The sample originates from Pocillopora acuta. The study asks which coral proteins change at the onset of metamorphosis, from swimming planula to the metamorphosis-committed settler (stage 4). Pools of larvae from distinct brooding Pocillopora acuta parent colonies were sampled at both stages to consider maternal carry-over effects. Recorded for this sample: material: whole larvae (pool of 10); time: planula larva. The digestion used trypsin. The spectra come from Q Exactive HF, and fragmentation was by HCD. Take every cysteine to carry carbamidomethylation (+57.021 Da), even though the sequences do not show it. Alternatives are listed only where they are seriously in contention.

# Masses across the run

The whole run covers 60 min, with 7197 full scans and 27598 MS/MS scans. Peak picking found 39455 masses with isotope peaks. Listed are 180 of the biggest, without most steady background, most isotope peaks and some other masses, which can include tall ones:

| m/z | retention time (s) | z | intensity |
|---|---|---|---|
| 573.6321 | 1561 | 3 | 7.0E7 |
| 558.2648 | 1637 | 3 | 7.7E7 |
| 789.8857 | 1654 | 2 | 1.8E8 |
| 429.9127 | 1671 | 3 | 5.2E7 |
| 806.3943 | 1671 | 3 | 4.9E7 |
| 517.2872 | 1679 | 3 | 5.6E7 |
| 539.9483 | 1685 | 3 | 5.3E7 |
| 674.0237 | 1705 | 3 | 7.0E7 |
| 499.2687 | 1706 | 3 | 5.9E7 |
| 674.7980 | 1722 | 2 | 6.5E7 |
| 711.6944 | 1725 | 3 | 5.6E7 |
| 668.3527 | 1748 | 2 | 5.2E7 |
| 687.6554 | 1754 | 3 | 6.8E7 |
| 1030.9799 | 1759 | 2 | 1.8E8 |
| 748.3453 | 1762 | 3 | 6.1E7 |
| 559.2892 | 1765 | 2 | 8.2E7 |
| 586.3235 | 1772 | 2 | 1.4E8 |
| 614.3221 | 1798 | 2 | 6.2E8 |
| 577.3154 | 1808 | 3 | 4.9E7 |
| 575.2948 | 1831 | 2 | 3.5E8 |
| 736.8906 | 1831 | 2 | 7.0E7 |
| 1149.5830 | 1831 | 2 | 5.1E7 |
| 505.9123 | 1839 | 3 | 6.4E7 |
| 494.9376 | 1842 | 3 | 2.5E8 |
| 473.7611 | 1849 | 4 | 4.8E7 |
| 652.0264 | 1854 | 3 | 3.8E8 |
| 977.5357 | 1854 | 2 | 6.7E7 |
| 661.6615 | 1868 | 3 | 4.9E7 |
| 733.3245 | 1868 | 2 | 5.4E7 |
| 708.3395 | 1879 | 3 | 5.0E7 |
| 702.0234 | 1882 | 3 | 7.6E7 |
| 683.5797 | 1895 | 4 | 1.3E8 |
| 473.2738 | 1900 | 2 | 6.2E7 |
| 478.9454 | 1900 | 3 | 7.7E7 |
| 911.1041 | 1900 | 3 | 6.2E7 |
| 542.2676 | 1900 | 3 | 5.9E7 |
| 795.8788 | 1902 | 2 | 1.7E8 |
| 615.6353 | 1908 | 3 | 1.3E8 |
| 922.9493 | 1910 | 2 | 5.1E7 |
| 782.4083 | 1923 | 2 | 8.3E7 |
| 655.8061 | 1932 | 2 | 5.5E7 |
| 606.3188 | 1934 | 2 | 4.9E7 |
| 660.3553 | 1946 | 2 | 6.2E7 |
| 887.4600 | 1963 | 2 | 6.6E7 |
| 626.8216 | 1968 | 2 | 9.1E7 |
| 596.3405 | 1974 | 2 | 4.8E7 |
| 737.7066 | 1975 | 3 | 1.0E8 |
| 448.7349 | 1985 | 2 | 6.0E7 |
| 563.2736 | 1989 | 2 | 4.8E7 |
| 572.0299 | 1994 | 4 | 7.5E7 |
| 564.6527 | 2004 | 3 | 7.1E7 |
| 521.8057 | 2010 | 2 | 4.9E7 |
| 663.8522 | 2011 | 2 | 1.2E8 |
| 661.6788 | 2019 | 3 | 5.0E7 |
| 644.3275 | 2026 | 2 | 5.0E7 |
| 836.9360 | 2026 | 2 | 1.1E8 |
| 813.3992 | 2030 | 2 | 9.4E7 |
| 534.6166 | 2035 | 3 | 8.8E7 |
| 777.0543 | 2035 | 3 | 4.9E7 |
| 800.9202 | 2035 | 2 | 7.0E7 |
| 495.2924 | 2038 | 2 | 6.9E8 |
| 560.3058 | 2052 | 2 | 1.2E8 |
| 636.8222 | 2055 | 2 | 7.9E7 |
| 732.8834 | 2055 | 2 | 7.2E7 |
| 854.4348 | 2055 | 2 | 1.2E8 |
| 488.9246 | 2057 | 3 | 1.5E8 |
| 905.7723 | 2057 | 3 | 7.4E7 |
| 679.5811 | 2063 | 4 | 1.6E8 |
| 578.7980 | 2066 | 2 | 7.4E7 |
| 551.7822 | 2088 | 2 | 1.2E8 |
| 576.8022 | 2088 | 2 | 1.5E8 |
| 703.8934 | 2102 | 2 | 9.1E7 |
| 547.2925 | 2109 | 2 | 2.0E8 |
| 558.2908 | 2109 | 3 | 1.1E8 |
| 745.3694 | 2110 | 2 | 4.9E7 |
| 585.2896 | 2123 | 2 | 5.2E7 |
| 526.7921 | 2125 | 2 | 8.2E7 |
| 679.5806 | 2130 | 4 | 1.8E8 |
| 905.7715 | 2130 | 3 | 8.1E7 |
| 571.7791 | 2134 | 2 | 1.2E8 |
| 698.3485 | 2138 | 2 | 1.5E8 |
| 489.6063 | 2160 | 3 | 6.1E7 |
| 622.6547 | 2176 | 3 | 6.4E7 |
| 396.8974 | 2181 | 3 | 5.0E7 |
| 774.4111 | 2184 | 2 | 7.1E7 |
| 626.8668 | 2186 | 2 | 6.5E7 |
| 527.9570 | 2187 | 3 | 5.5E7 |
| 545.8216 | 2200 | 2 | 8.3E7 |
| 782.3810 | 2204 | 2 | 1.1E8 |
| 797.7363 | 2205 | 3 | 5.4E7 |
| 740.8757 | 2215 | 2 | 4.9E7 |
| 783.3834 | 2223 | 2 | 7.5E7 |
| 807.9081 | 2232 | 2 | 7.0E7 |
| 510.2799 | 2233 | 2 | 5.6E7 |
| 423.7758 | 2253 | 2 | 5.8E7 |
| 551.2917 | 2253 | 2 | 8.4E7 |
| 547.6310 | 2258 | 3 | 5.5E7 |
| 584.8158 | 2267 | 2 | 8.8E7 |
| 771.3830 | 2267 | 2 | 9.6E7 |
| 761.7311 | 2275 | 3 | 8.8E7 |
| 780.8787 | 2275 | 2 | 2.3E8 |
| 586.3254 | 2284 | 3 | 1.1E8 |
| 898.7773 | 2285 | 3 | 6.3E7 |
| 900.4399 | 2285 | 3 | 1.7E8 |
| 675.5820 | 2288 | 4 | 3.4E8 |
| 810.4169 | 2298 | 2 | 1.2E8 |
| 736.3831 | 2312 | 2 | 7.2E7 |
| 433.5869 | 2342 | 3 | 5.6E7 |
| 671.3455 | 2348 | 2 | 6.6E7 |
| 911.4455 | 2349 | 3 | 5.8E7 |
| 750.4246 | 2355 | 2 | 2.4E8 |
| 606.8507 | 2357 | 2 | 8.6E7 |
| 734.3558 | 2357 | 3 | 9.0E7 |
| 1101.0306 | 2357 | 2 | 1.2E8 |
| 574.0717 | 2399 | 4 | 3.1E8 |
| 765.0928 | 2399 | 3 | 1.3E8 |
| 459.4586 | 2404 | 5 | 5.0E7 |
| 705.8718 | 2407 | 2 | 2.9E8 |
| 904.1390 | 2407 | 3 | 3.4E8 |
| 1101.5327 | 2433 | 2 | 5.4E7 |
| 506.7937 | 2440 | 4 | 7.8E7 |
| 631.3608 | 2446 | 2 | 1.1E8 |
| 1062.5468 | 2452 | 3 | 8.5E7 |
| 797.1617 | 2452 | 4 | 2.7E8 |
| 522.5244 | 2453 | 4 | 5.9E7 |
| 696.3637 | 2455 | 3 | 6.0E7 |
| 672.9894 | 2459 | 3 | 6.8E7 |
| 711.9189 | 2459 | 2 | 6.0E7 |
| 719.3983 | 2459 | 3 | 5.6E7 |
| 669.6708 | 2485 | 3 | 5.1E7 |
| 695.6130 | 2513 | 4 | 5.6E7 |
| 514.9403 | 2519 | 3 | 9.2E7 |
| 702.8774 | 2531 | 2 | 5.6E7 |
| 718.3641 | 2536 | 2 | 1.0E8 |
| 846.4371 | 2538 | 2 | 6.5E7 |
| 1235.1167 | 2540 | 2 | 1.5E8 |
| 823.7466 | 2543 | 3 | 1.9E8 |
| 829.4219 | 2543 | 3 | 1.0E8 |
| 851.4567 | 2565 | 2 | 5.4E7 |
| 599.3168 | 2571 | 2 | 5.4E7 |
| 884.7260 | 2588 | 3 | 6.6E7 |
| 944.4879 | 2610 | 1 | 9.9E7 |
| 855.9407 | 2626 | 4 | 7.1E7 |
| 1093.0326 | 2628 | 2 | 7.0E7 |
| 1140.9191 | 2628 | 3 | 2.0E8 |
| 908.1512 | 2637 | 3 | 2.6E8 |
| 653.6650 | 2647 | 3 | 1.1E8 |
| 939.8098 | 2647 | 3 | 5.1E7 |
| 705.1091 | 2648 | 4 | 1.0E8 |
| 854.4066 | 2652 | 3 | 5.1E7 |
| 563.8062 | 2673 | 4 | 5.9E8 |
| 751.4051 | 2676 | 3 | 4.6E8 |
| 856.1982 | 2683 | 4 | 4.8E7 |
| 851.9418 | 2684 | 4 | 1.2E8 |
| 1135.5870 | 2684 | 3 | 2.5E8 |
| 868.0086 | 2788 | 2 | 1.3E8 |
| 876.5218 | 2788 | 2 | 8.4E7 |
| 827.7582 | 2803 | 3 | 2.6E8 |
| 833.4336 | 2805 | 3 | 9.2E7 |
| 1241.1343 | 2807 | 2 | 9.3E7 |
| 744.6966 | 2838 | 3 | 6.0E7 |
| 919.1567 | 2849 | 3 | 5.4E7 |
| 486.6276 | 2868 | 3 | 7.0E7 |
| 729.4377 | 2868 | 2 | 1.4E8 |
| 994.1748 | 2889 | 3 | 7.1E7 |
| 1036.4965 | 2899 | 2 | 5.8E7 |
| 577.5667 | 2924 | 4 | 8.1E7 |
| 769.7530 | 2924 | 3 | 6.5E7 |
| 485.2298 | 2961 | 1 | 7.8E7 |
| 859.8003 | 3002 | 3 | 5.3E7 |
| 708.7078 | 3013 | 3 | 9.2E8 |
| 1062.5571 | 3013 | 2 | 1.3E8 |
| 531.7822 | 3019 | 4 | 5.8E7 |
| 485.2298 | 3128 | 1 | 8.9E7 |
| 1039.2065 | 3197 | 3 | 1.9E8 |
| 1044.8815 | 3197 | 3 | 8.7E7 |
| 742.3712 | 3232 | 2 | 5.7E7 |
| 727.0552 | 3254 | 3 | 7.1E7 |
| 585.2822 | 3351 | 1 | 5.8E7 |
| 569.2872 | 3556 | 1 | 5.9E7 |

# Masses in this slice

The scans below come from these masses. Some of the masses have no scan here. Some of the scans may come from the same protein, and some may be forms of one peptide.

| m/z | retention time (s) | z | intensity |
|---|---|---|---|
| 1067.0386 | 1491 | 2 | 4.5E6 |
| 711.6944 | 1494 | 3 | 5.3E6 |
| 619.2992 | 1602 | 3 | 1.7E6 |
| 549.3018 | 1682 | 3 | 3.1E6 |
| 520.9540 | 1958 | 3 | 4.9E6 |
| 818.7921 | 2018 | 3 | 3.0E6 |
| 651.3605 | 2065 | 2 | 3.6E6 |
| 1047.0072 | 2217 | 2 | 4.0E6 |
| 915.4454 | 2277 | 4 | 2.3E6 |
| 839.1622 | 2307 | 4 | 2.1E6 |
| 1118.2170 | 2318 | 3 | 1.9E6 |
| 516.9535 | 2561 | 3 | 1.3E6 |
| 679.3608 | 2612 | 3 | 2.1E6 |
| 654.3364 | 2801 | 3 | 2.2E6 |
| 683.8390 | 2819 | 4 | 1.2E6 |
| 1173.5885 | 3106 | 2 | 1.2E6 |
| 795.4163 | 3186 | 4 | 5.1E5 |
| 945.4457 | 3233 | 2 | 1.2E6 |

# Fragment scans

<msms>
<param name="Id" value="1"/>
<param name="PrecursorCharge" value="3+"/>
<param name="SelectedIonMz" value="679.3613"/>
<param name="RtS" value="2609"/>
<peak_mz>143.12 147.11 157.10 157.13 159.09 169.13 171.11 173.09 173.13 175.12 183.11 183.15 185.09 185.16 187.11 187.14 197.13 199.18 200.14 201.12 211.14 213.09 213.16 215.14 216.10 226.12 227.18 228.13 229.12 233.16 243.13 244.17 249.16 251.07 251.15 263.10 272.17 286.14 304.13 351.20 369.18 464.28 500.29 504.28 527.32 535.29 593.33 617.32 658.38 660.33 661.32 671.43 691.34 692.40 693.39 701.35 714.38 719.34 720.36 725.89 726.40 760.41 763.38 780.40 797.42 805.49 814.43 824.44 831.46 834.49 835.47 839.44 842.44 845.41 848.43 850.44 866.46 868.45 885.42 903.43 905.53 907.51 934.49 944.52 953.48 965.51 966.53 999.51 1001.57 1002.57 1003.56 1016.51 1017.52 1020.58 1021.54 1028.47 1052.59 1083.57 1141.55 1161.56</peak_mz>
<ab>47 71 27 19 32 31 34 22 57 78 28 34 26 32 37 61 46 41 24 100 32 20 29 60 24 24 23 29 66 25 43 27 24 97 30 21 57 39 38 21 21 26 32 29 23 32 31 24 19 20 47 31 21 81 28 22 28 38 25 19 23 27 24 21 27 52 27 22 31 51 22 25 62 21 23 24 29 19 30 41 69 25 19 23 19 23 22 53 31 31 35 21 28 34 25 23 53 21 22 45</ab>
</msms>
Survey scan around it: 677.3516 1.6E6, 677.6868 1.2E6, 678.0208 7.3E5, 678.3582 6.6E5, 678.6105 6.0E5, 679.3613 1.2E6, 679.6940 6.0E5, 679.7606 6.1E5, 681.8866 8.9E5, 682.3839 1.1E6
Top candidate: SKNEM[+15.9949]LPSINTLVELGFK
Conf.: highly likely, 95%
Protein: Aspartate carbamoyltransferase (PMEA_00004008, A0AAU9WE67, Pocillopora meandrina)
Ions assigned: y1+ = 147.11, y3+ = 351.20, y4+ = 464.28, y5+ = 593.33, a6+ = 691.34, y6+ = 692.40, b6+ = 719.34, y7+ = 805.49, b8-H2O+ = 885.42, b8+ = 903.43, y17-NH3++ = 966.53, y9-H2O+ = 1002.57, y9-NH3+ = 1003.56, b9+ = 1016.51, y9+ = 1020.58

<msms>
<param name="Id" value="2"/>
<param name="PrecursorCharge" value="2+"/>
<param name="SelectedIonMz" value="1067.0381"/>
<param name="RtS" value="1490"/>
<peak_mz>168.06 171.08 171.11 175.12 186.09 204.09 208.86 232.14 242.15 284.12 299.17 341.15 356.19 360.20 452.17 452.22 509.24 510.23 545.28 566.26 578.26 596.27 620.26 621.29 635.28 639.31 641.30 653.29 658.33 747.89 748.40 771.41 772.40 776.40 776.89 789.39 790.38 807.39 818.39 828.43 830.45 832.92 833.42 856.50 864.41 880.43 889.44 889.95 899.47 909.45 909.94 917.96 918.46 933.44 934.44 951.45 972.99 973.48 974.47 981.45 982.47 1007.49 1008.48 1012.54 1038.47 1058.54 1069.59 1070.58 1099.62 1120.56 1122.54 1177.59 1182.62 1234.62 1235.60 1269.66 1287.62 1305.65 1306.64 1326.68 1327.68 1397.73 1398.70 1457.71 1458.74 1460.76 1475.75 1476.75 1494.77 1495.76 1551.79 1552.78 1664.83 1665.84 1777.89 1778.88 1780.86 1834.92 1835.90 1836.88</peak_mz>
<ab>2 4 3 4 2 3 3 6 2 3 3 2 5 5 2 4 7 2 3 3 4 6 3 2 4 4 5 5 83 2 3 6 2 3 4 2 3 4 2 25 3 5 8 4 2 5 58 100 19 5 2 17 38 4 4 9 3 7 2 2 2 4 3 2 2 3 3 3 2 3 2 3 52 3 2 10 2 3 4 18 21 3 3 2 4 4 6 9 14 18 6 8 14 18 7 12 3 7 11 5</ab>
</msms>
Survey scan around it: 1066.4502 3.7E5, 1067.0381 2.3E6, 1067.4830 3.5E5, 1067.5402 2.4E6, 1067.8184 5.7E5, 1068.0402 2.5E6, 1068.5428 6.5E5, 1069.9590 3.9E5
Top candidate: GLQGP[+15.9949]P[+15.9949]GPAGSP[+15.9949]GLAGLP[+15.9949]GQQGR
Conf.: highly likely, 90%
Protein: Fibrillar collagen NC1 domain-containing protein (PMEA_00014102, A0AAU9WZE1, Pocillopora meandrina)
Ions assigned: int. GP[+15.9949] = 171.08, b2+ = 171.11, y1+ = 175.12, int. QG = 186.09, y2+ = 232.14, int. LQ = 242.15, int. GP[+15.9949]P[+15.9949] = 284.12, b3+ = 299.17, int. GP[+15.9949]P[+15.9949]G = 341.15, b4+ = 356.19, y3+ = 360.20, b5-NH3+ = 452.22, y5+ = 545.28, b7+ = 639.31, y6-NH3+ = 641.30, y6+ = 658.33, y16++ = 747.89, y7+ = 771.41, y17++ = 776.40, b9-H2O+ = 789.39, b9-NH3+ = 790.38, b9+ = 807.39, y8+ = 828.43, y18++ = 832.92, y18++ iso1 = 833.42, b10+ = 864.41, y19-H2O++ = 880.43, y19++ = 889.44, y19++ iso1 = 889.95, y9+ = 899.47, y20-NH3++ = 909.45, y20++ = 917.96, y20++ iso1 = 918.46, b11-H2O+ = 933.44, b11-NH3+ = 934.44, b11+ = 951.45, y21-H2O++ = 972.99, y21-NH3++ = 973.48, y10+ = 1012.54, precursor-NH3++ = 1058.54, y11+ = 1069.59, y12+ = 1182.62, b14+ = 1234.62, y13+ = 1269.66, b15-H2O+ = 1287.62, b15+ = 1305.65, y14+ = 1326.68, y14+ iso1 = 1327.68, y15+ = 1397.73, b17-NH3+ = 1458.74, b17+ = 1475.75, y16-H2O+ = 1476.75, y16+ = 1494.77, y16+ iso1 = 1495.76, y17+ = 1551.79, y18+ = 1664.83, y18+ iso1 = 1665.84, y19+ = 1777.89, y19+ iso1 = 1778.88, y20+ = 1834.92

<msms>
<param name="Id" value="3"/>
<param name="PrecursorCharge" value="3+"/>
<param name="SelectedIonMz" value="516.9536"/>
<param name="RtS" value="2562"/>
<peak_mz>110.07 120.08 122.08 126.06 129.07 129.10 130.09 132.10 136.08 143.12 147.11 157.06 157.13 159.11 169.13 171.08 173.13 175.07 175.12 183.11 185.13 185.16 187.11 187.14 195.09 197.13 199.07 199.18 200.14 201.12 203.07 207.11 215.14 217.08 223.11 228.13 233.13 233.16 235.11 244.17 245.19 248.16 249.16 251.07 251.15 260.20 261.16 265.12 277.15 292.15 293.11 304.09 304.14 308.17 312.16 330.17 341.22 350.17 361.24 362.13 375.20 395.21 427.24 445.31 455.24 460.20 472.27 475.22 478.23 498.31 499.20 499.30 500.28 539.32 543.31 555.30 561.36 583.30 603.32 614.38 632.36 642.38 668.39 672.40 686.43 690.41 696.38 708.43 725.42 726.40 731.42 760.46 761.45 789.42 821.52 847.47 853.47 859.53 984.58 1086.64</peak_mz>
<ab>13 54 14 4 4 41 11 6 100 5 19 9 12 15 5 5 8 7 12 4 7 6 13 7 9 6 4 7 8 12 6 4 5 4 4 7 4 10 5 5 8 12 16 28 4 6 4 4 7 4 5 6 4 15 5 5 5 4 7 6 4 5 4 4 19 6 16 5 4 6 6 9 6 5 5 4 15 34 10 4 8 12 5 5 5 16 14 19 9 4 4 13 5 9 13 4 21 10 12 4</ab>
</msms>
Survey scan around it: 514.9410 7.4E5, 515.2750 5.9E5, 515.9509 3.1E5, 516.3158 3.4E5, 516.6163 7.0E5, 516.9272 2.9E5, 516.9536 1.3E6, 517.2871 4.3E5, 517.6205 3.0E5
Top candidate: HGIFQIYESLLTK
Conf.: almost certain, 99%
Protein: Adenylate kinase 8 (pdam_00019196, A0A3M6TIS9, Pocillopora damicornis)
Ions assigned: immonium H = 110.07, immonium F = 120.08, y1-H2O+ = 129.10, y1-NH3+ = 130.09, immonium Y = 136.08, y1+ = 147.11, b2+ = 195.09, y2+ = 248.16, b5++ = 292.15, b3+ = 308.17, int. ESL-H2O = 312.16, int. ESL = 330.17, y3+ = 361.24, a4+ = 427.24, b4+ = 455.24, a5+ = 555.30, y5+ = 561.36, b5+ = 583.30, a6+ = 668.39, y6+ = 690.41, b6+ = 696.38, y7+ = 853.47

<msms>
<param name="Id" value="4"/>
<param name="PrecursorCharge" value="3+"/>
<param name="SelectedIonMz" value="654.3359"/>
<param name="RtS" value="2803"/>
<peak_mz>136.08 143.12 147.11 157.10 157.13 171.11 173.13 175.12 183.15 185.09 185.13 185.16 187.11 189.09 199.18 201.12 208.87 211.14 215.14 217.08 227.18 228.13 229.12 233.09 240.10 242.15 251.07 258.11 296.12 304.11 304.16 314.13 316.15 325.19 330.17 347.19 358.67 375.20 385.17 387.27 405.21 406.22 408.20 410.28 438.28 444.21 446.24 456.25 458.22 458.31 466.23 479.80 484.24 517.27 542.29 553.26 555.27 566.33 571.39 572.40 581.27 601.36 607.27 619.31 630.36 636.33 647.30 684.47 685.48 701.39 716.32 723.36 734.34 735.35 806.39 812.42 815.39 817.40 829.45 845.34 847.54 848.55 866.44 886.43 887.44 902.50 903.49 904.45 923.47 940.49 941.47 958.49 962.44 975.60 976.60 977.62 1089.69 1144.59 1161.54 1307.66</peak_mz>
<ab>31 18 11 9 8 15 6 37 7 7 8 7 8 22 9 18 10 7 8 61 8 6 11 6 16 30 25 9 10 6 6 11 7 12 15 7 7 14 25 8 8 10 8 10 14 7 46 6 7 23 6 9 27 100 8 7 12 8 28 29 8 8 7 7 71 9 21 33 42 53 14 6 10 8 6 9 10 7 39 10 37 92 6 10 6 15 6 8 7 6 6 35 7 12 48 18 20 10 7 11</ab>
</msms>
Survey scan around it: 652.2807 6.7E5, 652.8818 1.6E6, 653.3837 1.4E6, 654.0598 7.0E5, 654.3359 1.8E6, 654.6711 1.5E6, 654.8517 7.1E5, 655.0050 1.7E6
Top candidate: VAPSEAVYSVEQAIAAAER
Conf.: almost certain, 99%
Protein: Aspartate carbamoyltransferase (PMEA_00004008, A0AAU9WE67, Pocillopora meandrina)
Ions assigned: immonium Y = 136.08, a2+ = 143.12, b2+ = 171.11, y1+ = 175.12, int. PSE-H2O = 296.12, y2+ = 304.16, int. PSE = 314.13, int. SVE = 316.15, y3+ = 375.20, int. APSE = 385.17, y8-H2O++ = 406.22, int. SVEQ = 444.21, y4+ = 446.24, a5+ = 456.25, b5-H2O+ = 466.23, b5+ = 484.24, y5+ = 517.27, b6+ = 555.27, y6+ = 630.36, int. PSEAVY = 647.30, y7+ = 701.39, y8-NH3+ = 812.42, b8+ = 817.40, y8+ = 829.45, b9-H2O+ = 886.43, y17-NH3++ = 887.44, b9+ = 904.45, y9-H2O+ = 940.49, y9-NH3+ = 941.47, y9+ = 958.49, y11+ = 1144.59, y12+ = 1307.66

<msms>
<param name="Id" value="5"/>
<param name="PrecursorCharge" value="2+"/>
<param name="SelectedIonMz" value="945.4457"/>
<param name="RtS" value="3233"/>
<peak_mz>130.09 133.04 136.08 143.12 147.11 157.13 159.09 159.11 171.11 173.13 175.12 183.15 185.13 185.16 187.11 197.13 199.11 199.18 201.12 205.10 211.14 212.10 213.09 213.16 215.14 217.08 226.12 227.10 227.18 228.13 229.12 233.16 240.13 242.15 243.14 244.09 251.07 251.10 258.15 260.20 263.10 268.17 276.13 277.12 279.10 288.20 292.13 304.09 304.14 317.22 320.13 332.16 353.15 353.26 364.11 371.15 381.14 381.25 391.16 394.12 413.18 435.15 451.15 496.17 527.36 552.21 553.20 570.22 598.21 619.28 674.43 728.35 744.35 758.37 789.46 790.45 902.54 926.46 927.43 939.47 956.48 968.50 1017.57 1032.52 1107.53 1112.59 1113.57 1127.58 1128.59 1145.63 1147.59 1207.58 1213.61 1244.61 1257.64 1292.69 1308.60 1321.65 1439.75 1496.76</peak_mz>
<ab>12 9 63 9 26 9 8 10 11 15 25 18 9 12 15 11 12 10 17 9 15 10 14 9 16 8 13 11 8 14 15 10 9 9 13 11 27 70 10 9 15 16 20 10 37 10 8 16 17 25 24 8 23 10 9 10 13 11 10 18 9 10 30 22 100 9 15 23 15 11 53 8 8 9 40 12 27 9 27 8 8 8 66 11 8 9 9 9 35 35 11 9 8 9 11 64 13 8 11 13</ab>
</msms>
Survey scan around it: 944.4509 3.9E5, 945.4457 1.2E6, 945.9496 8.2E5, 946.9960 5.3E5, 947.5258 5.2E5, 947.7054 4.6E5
Top candidate: DYDGFFQDIDFPLGIK
Conf.: highly likely, 90%
Protein: Group XV phospholipase A2 (pdam_00016424, A0A3M6TCE7, Pocillopora damicornis)
Ions assigned: y1-NH3+ = 130.09, immonium Y = 136.08, int. LG-CO = 143.12, y1+ = 147.11, int. LG = 171.11, int. PL-CO = 183.15, int. DI-CO = 201.12, int. GF = 205.10, int. PL = 211.14, int. DI = 229.12, int. QD = 244.09, a2+ = 251.10, y2+ = 260.20, int. DF = 263.10, int. PLG = 268.17, int. FQ = 276.13, b2+ = 279.10, y3+ = 317.22, int. DGF = 320.13, int. PLGI = 381.25, int. FQD = 391.16, b3+ = 394.12, b4+ = 451.15, y5+ = 527.36, a5+ = 570.22, b5+ = 598.21, y6+ = 674.43, y7+ = 789.46, y8+ = 902.54, y9+ = 1017.57, y10-NH3+ = 1128.59, y10+ = 1145.63, y11+ = 1292.69, y12+ = 1439.75

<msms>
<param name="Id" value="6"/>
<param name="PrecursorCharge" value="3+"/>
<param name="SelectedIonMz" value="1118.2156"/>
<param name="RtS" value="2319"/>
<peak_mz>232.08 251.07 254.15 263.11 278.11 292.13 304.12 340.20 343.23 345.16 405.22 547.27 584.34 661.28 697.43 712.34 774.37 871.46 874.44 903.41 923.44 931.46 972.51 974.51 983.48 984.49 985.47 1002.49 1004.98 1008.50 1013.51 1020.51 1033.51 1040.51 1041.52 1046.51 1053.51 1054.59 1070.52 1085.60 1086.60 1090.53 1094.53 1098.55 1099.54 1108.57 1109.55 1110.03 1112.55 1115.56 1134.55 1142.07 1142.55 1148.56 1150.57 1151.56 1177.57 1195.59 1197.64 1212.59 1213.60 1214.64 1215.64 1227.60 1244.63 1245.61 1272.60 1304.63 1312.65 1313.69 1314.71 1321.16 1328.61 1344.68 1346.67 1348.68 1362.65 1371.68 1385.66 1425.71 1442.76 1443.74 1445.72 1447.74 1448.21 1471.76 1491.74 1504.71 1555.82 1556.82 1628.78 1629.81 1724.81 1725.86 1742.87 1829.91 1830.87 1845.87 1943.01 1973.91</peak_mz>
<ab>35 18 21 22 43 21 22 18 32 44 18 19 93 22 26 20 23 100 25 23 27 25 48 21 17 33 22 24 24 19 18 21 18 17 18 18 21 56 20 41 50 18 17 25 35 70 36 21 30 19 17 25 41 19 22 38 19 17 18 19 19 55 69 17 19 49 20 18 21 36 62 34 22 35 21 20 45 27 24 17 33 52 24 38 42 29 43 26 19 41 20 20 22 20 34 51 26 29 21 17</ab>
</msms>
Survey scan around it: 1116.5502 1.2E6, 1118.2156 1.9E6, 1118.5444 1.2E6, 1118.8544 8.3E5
Top candidate: YNVSFTPNKPGEYNIHFVFNGDDIPGSPVK
Conf.: almost certain, 99%
Protein: Calponin-homology (CH) domain-containing protein (pdam_00003464, A0A3M6V4S7, Pocillopora damicornis)
Ions assigned: b2+ = 278.11, int. PNK = 340.20, y3+ = 343.23, y6+ = 584.34, y7+ = 697.43, b6+ = 712.34, y16++ = 871.46, b8+ = 923.44, b16++ = 931.46, y10+ = 984.49, b17++ = 1004.98, b9-H2O+ = 1033.51, y20-NH3++ = 1094.53, y11+ = 1098.55, precursor-NH3+++ = 1112.55, y21-H2O++ = 1142.55, b10+ = 1148.56, y21++ = 1151.56, b21++ = 1213.60, y12-H2O+ = 1227.60, y12+ = 1245.61, y24-NH3++ = 1312.65, y24++ = 1321.16, b23++ = 1328.61, y13+ = 1344.68, y25-H2O++ = 1362.65, y25++ = 1371.68, y14+ = 1491.74, y15+ = 1628.78, b15+ = 1724.81

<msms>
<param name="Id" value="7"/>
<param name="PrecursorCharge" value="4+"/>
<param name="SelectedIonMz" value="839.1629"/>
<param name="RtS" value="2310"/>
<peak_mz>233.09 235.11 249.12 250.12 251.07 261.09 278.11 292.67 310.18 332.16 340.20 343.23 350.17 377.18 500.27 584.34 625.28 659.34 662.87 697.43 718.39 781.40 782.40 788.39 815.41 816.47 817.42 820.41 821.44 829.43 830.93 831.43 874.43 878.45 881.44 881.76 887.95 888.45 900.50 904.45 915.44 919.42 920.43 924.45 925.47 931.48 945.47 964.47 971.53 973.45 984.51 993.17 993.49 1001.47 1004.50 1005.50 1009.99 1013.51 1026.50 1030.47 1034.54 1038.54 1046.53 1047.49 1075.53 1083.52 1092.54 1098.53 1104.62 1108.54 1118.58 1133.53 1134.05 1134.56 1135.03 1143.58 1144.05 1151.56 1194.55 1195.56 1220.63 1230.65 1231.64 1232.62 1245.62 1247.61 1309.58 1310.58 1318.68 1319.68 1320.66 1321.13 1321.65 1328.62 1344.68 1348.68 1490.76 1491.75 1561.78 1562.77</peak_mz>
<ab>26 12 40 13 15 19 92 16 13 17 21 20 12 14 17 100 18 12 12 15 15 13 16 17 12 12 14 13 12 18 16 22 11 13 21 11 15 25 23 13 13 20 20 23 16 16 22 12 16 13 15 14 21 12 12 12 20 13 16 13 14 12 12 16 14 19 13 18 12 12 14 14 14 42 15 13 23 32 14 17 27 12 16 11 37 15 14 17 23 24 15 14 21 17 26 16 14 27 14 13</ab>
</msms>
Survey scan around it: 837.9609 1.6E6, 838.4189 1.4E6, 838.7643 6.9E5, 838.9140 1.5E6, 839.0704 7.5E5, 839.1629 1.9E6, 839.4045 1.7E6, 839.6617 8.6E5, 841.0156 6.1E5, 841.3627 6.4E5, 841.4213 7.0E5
Top candidate: YNVSFTPNKPGEYNIHFVFNGDDIPGSPVK as its M+1 isotope
Conf.: more likely than not, 80%
Not ruled out: YNVSFTPN[+0.9840]KPGEYNIHFVFNGDDIPGSPVK (less likely, 10%)
Either deamidation, or the instrument picked a heavier isotope.
Protein: Calponin-homology (CH) domain-containing protein (pdam_00003464, A0A3M6V4S7, Pocillopora damicornis)
Ions assigned for the leading candidate: a2+ = 250.12, b2-NH3+ = 261.09, b2+ = 278.11, y6++ = 292.67, int. PNK = 340.20, y3+ = 343.23, b3+ = 377.18, y6+ = 584.34, y7+ = 697.43, y10+ = 984.51, y18-NH3++ = 1001.47, y18++ = 1009.99, y11+ = 1098.53, y21++ = 1151.56, y12+ = 1245.62, y24++ = 1321.13, b23++ = 1328.62, y13+ = 1344.68, y14+ = 1491.75

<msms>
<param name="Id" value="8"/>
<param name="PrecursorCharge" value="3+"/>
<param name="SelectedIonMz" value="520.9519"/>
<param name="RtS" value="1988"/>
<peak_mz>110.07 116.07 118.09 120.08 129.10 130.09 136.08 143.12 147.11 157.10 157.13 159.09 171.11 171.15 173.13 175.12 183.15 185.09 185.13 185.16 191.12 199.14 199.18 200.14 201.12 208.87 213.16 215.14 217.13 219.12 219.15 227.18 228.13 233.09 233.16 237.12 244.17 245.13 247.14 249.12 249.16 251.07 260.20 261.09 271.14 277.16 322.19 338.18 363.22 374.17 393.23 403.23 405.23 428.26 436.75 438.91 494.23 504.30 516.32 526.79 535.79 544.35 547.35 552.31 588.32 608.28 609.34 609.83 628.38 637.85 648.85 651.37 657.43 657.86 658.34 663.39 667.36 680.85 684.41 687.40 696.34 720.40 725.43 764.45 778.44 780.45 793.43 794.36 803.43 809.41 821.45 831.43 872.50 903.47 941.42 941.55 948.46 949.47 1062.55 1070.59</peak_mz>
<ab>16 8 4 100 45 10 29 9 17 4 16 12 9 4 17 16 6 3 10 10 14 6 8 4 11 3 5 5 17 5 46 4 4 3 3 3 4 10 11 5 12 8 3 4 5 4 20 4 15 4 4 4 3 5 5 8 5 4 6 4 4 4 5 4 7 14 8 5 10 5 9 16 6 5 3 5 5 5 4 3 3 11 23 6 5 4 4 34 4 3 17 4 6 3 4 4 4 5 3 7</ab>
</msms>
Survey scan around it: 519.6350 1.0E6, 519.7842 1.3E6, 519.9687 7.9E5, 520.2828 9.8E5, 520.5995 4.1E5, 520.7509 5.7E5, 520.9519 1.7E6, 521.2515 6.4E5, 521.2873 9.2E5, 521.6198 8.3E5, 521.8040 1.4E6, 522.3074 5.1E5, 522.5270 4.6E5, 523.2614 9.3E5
Top candidate: FVPFESGIHTISVK
Conf.: almost certain, 99%
Protein: Calponin-homology (CH) domain-containing protein (pdam_00003464, A0A3M6V4S7, Pocillopora damicornis)
Ions assigned: immonium H = 110.07, immonium F = 120.08, y1-H2O+ = 129.10, y1-NH3+ = 130.09, y1+ = 147.11, y4-NH3++ = 215.14, a2+ = 219.15, b2+ = 247.14, int. PFE = 374.17, y12+++ = 438.91, y10-H2O++ = 526.79, y10++ = 535.79, y5+ = 547.35, y11++ = 609.34, y12-H2O++ = 648.85, y12++ = 657.86, b12++ = 658.34, y6+ = 684.41, y7-NH3+ = 780.45, y9+ = 941.55, y10+ = 1070.59

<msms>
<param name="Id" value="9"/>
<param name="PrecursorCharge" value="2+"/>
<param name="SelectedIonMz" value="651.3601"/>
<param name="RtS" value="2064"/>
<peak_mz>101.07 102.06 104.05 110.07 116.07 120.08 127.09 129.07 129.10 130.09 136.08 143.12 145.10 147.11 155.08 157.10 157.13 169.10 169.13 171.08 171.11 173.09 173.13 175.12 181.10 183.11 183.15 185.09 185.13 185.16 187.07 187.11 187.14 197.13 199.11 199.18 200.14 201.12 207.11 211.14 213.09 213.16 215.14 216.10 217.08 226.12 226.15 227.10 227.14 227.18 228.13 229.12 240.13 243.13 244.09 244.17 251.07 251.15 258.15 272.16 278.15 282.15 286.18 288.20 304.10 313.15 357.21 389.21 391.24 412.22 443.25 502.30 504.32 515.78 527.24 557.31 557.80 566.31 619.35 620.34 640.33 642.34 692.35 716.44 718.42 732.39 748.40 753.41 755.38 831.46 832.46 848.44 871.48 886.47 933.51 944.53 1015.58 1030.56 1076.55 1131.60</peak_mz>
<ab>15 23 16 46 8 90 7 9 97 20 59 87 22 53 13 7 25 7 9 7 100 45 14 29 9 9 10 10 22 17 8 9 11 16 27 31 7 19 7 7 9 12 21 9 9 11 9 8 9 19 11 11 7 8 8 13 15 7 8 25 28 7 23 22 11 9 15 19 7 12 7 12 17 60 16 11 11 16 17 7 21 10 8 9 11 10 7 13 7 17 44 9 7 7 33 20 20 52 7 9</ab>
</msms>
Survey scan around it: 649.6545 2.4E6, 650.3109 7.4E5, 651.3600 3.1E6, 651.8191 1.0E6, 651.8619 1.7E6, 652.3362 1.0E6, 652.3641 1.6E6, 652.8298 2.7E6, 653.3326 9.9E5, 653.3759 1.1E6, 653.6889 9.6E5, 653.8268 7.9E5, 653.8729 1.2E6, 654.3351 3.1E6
Top candidate: GITPTNVDLIMK
Conf.: almost certain, 99%
Protein: RRM domain-containing protein (PMEA_00010281, A0AAU9VM22, Pocillopora meandrina)
Ions assigned: immonium M = 104.05, y1-H2O+ = 129.10, y1-NH3+ = 130.09, a2+ = 143.12, y1+ = 147.11, b2+ = 171.11, a3+ = 244.17, b3+ = 272.16, y2+ = 278.15, int. PTN = 313.15, y3+ = 391.24, int. PTNV = 412.22, y4+ = 504.32, y9++ = 515.78, int. PTNVD = 527.24, y10-H2O++ = 557.31, y10-NH3++ = 557.80, y10++ = 566.31, y5+ = 619.35, int. PTNVDL = 640.33, y6+ = 718.42, y7+ = 832.46, y8+ = 933.51, y9+ = 1030.56, y10+ = 1131.60
Apparently also in the isolation window: TAIAIDTIINQK/2 at m/z 650.88, with b2+ = 173.09, b3+ = 286.18, b4+ = 357.21, y3+ = 389.21, y4+ = 502.30, y7+ = 831.46, y9+ = 1015.58

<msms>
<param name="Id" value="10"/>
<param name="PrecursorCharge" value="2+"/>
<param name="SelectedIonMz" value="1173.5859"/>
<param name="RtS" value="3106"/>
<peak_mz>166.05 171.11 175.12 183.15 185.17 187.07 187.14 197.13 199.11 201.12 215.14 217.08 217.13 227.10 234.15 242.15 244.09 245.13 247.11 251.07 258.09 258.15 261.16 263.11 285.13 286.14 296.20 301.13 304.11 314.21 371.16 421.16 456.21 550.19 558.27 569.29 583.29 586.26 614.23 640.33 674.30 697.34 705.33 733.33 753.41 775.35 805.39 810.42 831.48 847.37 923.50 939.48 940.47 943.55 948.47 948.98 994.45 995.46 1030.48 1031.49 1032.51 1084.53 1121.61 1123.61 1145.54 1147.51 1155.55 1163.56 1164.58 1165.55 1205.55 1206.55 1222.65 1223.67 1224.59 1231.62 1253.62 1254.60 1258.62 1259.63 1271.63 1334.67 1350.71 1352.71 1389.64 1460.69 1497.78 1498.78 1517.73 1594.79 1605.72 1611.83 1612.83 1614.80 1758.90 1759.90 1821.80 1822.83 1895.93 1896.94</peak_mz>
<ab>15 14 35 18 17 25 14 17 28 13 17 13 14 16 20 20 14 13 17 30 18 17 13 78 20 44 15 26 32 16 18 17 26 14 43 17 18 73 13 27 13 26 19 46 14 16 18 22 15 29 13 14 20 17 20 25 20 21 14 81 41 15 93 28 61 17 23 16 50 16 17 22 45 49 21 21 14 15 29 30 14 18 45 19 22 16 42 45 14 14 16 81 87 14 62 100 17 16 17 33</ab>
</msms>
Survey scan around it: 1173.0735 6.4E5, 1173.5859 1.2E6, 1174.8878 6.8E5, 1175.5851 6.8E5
Top candidate: DAVYHFNFQTPTLLNFFNR as its M+2 isotope
Conf.: almost certain, 99%
Protein: Amine oxidase (pdam_00001437, A0A3M6V3K4, Pocillopora damicornis)
Ions assigned: y1+ = 175.12, b2+ = 187.07, a3+ = 258.15, b3+ = 286.14, a5+ = 558.27, y4+ = 583.29, b5+ = 586.26, y5+ = 697.34, a6+ = 705.33, b6+ = 733.33, y6+ = 810.42, b7+ = 847.37, y7+ = 923.50, y15-H2O++ = 939.48, y15++ = 948.47, b8+ = 994.45, y9+ = 1121.61, precursor-H2O++ = 1163.56, b10-H2O+ = 1205.55, b10-H2O+ iso1 = 1206.55, y10+ = 1222.65, y11+ = 1350.71, y12+ = 1497.78, y12+ iso1 = 1498.78, b13-NH3+ = 1517.73, y13-NH3+ = 1594.79, y13+ = 1611.83, y13+ iso1 = 1612.83, y14+ = 1758.90, y14+ iso1 = 1759.90, y15+ = 1895.93, y15+ iso1 = 1896.94

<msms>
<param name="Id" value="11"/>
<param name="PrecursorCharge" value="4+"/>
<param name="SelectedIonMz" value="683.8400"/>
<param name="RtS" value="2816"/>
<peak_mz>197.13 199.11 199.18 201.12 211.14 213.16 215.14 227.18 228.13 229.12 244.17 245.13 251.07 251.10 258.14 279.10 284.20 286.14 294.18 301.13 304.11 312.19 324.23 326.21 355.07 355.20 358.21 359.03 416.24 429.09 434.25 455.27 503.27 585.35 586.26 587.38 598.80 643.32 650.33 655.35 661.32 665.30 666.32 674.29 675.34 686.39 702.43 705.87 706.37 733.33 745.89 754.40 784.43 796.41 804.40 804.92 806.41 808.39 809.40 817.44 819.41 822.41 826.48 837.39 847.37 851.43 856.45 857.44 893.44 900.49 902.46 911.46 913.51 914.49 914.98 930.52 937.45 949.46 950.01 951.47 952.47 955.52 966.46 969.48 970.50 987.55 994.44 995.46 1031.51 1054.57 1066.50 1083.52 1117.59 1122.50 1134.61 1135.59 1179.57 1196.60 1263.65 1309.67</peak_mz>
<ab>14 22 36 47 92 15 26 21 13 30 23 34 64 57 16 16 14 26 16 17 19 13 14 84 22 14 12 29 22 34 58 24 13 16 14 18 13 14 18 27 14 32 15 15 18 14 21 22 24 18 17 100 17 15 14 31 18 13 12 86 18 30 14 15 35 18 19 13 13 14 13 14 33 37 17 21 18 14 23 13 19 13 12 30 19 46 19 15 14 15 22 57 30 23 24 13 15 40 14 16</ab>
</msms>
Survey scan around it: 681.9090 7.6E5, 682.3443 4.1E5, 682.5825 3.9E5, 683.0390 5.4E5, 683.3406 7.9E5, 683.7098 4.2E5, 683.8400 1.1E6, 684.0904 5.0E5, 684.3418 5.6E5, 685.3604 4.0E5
Top candidate: DAVYHFNFQTPTLLNFFNREEK as its M+2 isotope
Conf.: almost certain, 99%
Protein: Amine oxidase (pdam_00001437, A0A3M6V3K4, Pocillopora damicornis)
Ions assigned: a3+ = 258.14, b3+ = 286.14, int. PTL-H2O = 294.18, int. PTL = 312.19, y12+++ = 503.27, b5+ = 586.26, y9++ = 598.80, y10++ = 655.35, y5+ = 675.34, int. PTLLNF = 686.39, y11++ = 705.87, y11++ iso1 = 706.37, b6+ = 733.33, y12-NH3++ = 745.89, y12++ = 754.40, y13-NH3++ = 796.41, y6-H2O+ = 804.40, y13++ = 804.92, y6+ = 822.41, b7+ = 847.37, y7-H2O+ = 951.47, y7-NH3+ = 952.47, y7+ = 969.48, b8+ = 994.44, y8-NH3+ = 1066.50, y8+ = 1083.52, b9+ = 1122.50, y9-NH3+ = 1179.57, y9+ = 1196.60, y20-H2O++ = 1263.65, y10+ = 1309.67

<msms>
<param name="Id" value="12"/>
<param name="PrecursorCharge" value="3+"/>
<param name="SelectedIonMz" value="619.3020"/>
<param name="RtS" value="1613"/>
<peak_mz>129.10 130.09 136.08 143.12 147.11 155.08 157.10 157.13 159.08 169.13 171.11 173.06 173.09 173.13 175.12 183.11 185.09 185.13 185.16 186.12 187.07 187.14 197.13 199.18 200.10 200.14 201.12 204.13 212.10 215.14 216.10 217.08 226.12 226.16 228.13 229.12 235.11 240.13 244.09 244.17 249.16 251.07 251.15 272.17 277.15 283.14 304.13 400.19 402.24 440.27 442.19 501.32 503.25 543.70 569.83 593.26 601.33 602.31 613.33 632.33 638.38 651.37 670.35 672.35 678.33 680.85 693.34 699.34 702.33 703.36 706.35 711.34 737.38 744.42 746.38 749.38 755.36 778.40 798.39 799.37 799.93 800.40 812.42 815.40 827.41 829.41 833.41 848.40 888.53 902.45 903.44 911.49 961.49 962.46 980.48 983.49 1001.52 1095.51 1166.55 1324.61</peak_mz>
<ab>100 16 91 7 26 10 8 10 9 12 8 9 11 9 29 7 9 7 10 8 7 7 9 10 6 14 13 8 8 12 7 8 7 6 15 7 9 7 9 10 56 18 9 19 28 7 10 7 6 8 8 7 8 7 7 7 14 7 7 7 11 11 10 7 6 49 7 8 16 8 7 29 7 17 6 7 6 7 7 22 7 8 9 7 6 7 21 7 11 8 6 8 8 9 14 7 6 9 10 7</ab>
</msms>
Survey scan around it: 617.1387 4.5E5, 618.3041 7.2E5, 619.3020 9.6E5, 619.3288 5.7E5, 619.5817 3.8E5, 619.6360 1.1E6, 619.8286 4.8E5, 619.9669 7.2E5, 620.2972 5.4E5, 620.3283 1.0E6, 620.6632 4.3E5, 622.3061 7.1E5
Top candidate: LYASPGTADFYTEHGVK
Conf.: almost certain, 99%
Protein: Aspartate carbamoyltransferase (PMEA_00004008, A0AAU9WE67, Pocillopora meandrina)
Ions assigned: y1-H2O+ = 129.10, y1-NH3+ = 130.09, immonium Y = 136.08, y1+ = 147.11, a2+ = 249.16, b2+ = 277.15, y4+ = 440.27, int. PGTAD = 442.19, y6+ = 670.35, y13-H2O++ = 702.33, y13++ = 711.34, y7-H2O+ = 815.40, y7+ = 833.41, y8-H2O+ = 962.46, y8+ = 980.48, y9+ = 1095.51, y10+ = 1166.55, y12+ = 1324.61

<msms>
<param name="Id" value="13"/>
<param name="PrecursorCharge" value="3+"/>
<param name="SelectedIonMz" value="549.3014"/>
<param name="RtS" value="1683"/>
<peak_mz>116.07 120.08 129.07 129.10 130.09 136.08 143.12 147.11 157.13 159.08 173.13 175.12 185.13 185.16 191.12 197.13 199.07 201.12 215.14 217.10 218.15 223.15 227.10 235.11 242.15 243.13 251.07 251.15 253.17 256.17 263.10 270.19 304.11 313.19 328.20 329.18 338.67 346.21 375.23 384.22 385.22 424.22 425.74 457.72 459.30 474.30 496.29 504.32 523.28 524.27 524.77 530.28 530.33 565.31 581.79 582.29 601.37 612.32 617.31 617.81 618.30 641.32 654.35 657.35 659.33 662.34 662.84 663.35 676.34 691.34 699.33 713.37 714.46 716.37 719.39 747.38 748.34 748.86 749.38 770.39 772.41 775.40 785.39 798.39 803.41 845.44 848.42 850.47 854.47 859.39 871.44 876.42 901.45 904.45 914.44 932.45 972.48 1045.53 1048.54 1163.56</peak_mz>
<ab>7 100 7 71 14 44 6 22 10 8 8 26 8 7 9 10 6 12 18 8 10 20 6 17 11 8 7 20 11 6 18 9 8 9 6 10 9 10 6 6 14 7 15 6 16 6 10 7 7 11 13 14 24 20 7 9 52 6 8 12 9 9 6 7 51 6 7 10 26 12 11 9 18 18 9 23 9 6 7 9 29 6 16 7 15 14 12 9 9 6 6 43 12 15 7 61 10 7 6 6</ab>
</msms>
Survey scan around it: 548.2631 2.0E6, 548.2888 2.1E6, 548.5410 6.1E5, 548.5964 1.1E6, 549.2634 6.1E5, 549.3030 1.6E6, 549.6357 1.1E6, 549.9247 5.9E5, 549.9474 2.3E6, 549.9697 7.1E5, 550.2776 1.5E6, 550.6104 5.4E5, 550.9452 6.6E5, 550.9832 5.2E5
Top candidate: IRPEYGSELAALQAK
Conf.: almost certain, 99%
Protein: Cytochrome c oxidase subunit 4 (pdam_00002402, A0A3M6UTE7, Pocillopora damicornis)
Ions assigned: y1-H2O+ = 129.10, y1-NH3+ = 130.09, immonium Y = 136.08, y1+ = 147.11, b3-H2O++ = 175.12, y2-NH3+ = 201.12, y2+ = 218.15, b2-NH3+ = 253.17, int. LAA = 256.17, b2+ = 270.19, int. ALQ = 313.19, y3-H2O+ = 328.20, y3-NH3+ = 329.18, y3+ = 346.21, int. AALQ = 384.22, b8-H2O++ = 457.72, b4+ = 496.29, b9++ = 523.28, y5+ = 530.33, y6+ = 601.37, y7+ = 714.46, b6+ = 716.37, b7-H2O+ = 785.39, b7+ = 803.41, a8+ = 904.45, b8-H2O+ = 914.44, b8+ = 932.45, b9+ = 1045.53
Apparently also in the isolation window: RLDYQAEIEAFHR/3 at m/z 549.95, with b3+ = 385.22, y5+ = 659.33, b5+ = 676.34, b6+ = 747.38, y6+ = 772.41, b7+ = 876.42, y7+ = 901.45

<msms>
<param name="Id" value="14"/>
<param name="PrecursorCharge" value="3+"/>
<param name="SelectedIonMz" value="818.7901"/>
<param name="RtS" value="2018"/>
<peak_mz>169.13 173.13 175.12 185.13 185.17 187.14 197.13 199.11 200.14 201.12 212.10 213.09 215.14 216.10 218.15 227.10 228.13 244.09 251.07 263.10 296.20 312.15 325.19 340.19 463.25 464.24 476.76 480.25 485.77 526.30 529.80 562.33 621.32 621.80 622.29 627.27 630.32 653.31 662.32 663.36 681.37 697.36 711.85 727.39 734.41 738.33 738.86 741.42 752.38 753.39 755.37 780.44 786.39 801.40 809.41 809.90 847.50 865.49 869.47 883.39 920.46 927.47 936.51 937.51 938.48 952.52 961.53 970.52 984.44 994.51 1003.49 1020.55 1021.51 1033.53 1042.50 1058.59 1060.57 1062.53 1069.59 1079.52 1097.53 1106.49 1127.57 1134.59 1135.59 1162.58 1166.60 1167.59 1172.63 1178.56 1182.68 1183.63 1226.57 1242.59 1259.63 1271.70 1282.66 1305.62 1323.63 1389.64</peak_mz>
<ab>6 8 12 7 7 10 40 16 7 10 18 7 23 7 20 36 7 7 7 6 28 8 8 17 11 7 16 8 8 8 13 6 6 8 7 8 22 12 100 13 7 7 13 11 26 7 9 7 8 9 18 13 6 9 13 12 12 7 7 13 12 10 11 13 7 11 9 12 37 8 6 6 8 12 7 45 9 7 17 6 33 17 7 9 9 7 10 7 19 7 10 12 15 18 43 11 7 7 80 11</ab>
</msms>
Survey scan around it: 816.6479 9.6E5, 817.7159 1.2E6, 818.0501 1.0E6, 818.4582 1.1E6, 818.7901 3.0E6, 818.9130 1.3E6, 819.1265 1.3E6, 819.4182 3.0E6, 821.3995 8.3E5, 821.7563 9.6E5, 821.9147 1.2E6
Top candidate: ALKEEGIQTVLVNPNIATVQTSK as its M+1 isotope
Conf.: almost certain, 99%
Protein: Aspartate carbamoyltransferase (PMEA_00004008, A0AAU9WE67, Pocillopora meandrina)
Ions assigned: b2+ = 185.13, b3-NH3+ = 296.20, int. PNI = 325.19, y4+ = 463.25, b9-H2O++ = 476.76, b9++ = 485.77, b10-H2O++ = 526.30, y10++ = 529.80, y5+ = 562.33, y7+ = 734.41, b7+ = 741.42, y8+ = 847.50, b8+ = 869.47, b9-H2O+ = 952.52, y9+ = 961.53, b9+ = 970.52, y10+ = 1058.59, b10+ = 1069.59, y11+ = 1172.63, b11+ = 1182.68, y12+ = 1271.70

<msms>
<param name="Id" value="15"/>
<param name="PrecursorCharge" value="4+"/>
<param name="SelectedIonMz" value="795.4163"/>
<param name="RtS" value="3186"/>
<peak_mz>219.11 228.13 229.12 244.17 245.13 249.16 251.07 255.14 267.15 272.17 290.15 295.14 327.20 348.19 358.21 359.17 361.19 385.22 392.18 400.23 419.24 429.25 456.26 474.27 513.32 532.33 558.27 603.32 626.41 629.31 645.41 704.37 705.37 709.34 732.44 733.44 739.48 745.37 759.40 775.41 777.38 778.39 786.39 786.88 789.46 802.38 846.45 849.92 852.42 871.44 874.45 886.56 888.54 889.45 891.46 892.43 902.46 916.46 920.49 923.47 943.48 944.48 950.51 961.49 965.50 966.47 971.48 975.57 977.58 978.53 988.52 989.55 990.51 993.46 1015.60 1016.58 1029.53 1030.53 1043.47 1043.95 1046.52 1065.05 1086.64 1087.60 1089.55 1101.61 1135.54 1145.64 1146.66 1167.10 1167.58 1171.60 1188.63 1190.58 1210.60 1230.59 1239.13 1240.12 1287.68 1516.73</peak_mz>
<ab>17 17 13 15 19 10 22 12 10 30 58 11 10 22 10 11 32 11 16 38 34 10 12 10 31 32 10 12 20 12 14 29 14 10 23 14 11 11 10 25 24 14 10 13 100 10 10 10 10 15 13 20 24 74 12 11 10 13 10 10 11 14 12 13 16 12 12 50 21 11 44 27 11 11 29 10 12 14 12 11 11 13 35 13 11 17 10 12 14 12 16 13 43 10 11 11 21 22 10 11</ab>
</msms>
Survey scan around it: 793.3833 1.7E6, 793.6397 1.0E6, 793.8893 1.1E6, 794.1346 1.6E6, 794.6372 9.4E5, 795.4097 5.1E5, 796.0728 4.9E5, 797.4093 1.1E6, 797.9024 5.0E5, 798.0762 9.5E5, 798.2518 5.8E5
Top candidate: AAFALGGLGSGFAQDREELVSLVNATFAHTK as its M+1 isotope
Conf.: almost certain, 99%
Protein: Aspartate carbamoyltransferase (PMEA_00004008, A0AAU9WE67, Pocillopora meandrina)
Ions assigned: int. LGG = 228.13, b3+ = 290.15, int. LVN = 327.20, b4+ = 361.19, y3+ = 385.22, y4+ = 456.26, b5+ = 474.27, y5+ = 603.32, y6+ = 704.37, y20+++ = 759.40, y7+ = 775.41, y21+++ = 778.39, y8-H2O+ = 871.44, y8+ = 889.45, b11+ = 902.46, y17++ = 965.50, y9-NH3+ = 971.48, y9+ = 988.52, y18++ = 1029.53, y19++ = 1065.05, y10+ = 1101.61, y21++ = 1167.10, y11-NH3+ = 1171.60, y11+ = 1188.63, y22++ = 1210.60, y23-NH3++ = 1230.59, y23++ = 1239.13, y12+ = 1287.68

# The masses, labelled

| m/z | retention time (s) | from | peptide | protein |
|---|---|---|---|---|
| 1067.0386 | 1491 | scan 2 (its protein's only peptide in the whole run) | GLQGP[+15.9949]P[+15.9949]GPAGSP[+15.9949]GLAGLP[+15.9949]GQQGR | Fibrillar collagen NC1 domain-containing protein (A0AAU9WZE1) (rests on one peptide) |
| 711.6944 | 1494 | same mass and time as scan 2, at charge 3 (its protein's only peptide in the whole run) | GLQGP[+15.9949]P[+15.9949]GPAGSP[+15.9949]GLAGLP[+15.9949]GQQGR | Fibrillar collagen NC1 domain-containing protein (A0AAU9WZE1) (rests on one peptide) |
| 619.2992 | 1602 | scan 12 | LYASPGTADFYTEHGVK | Aspartate carbamoyltransferase (A0AAU9WE67) |
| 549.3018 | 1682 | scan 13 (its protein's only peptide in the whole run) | IRPEYGSELAALQAK | Cytochrome c oxidase subunit 4 (A0A3M6UTE7) (rests on one peptide) |
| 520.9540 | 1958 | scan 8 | FVPFESGIHTISVK | Calponin-homology (CH) domain-containing protein (A0A3M6V4S7) |
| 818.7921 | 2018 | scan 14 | ALKEEGIQTVLVNPNIATVQTSK as its M+1 isotope | Aspartate carbamoyltransferase (A0AAU9WE67) |
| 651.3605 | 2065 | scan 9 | GITPTNVDLIMK | RRM domain-containing protein (A0AAU9VM22) |
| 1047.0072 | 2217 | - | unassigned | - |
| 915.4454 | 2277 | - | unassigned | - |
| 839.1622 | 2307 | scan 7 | YNVSFTPNKPGEYNIHFVFNGDDIPGSPVK as its M+1 isotope (uncertain) | Calponin-homology (CH) domain-containing protein (A0A3M6V4S7) |
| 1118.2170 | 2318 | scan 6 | YNVSFTPNKPGEYNIHFVFNGDDIPGSPVK | Calponin-homology (CH) domain-containing protein (A0A3M6V4S7) |
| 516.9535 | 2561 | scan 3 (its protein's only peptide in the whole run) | HGIFQIYESLLTK | Adenylate kinase 8 (A0A3M6TIS9) (rests on one peptide) |
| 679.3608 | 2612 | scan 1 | SKNEM[+15.9949]LPSINTLVELGFK | Aspartate carbamoyltransferase (A0AAU9WE67) |
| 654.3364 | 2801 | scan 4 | VAPSEAVYSVEQAIAAAER | Aspartate carbamoyltransferase (A0AAU9WE67) |
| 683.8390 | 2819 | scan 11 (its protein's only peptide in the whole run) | DAVYHFNFQTPTLLNFFNREEK as its M+2 isotope | Amine oxidase (A0A3M6V3K4) (rests on one peptide) |
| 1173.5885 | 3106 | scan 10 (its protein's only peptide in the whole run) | DAVYHFNFQTPTLLNFFNR as its M+2 isotope | Amine oxidase (A0A3M6V3K4) (rests on one peptide) |
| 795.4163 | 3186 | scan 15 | AAFALGGLGSGFAQDREELVSLVNATFAHTK as its M+1 isotope | Aspartate carbamoyltransferase (A0AAU9WE67) |
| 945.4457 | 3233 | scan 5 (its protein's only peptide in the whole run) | DYDGFFQDIDFPLGIK | Group XV phospholipase A2 (A0A3M6TCE7) (rests on one peptide) |

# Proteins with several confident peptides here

- Scans 1, 4, 12, 14 and 15: 5 peptides of Aspartate carbamoyltransferase (PMEA_00004008, A0AAU9WE67, Pocillopora meandrina). These scans cover residues 436-458, 543-561, 570-600 and 1359-1393 of its 2243 residues.
- Scans 6, 7 and 8: 2 peptides of Calponin-homology (CH) domain-containing protein (pdam_00003464, A0A3M6V4S7, Pocillopora damicornis). These scans cover residues 339-352 and 519-548 of its 1514 residues.
- Scans 10 and 11: 2 peptides of Amine oxidase (pdam_00001437, A0A3M6V3K4, Pocillopora damicornis). These scans cover residues 602-623 of its 793 residues.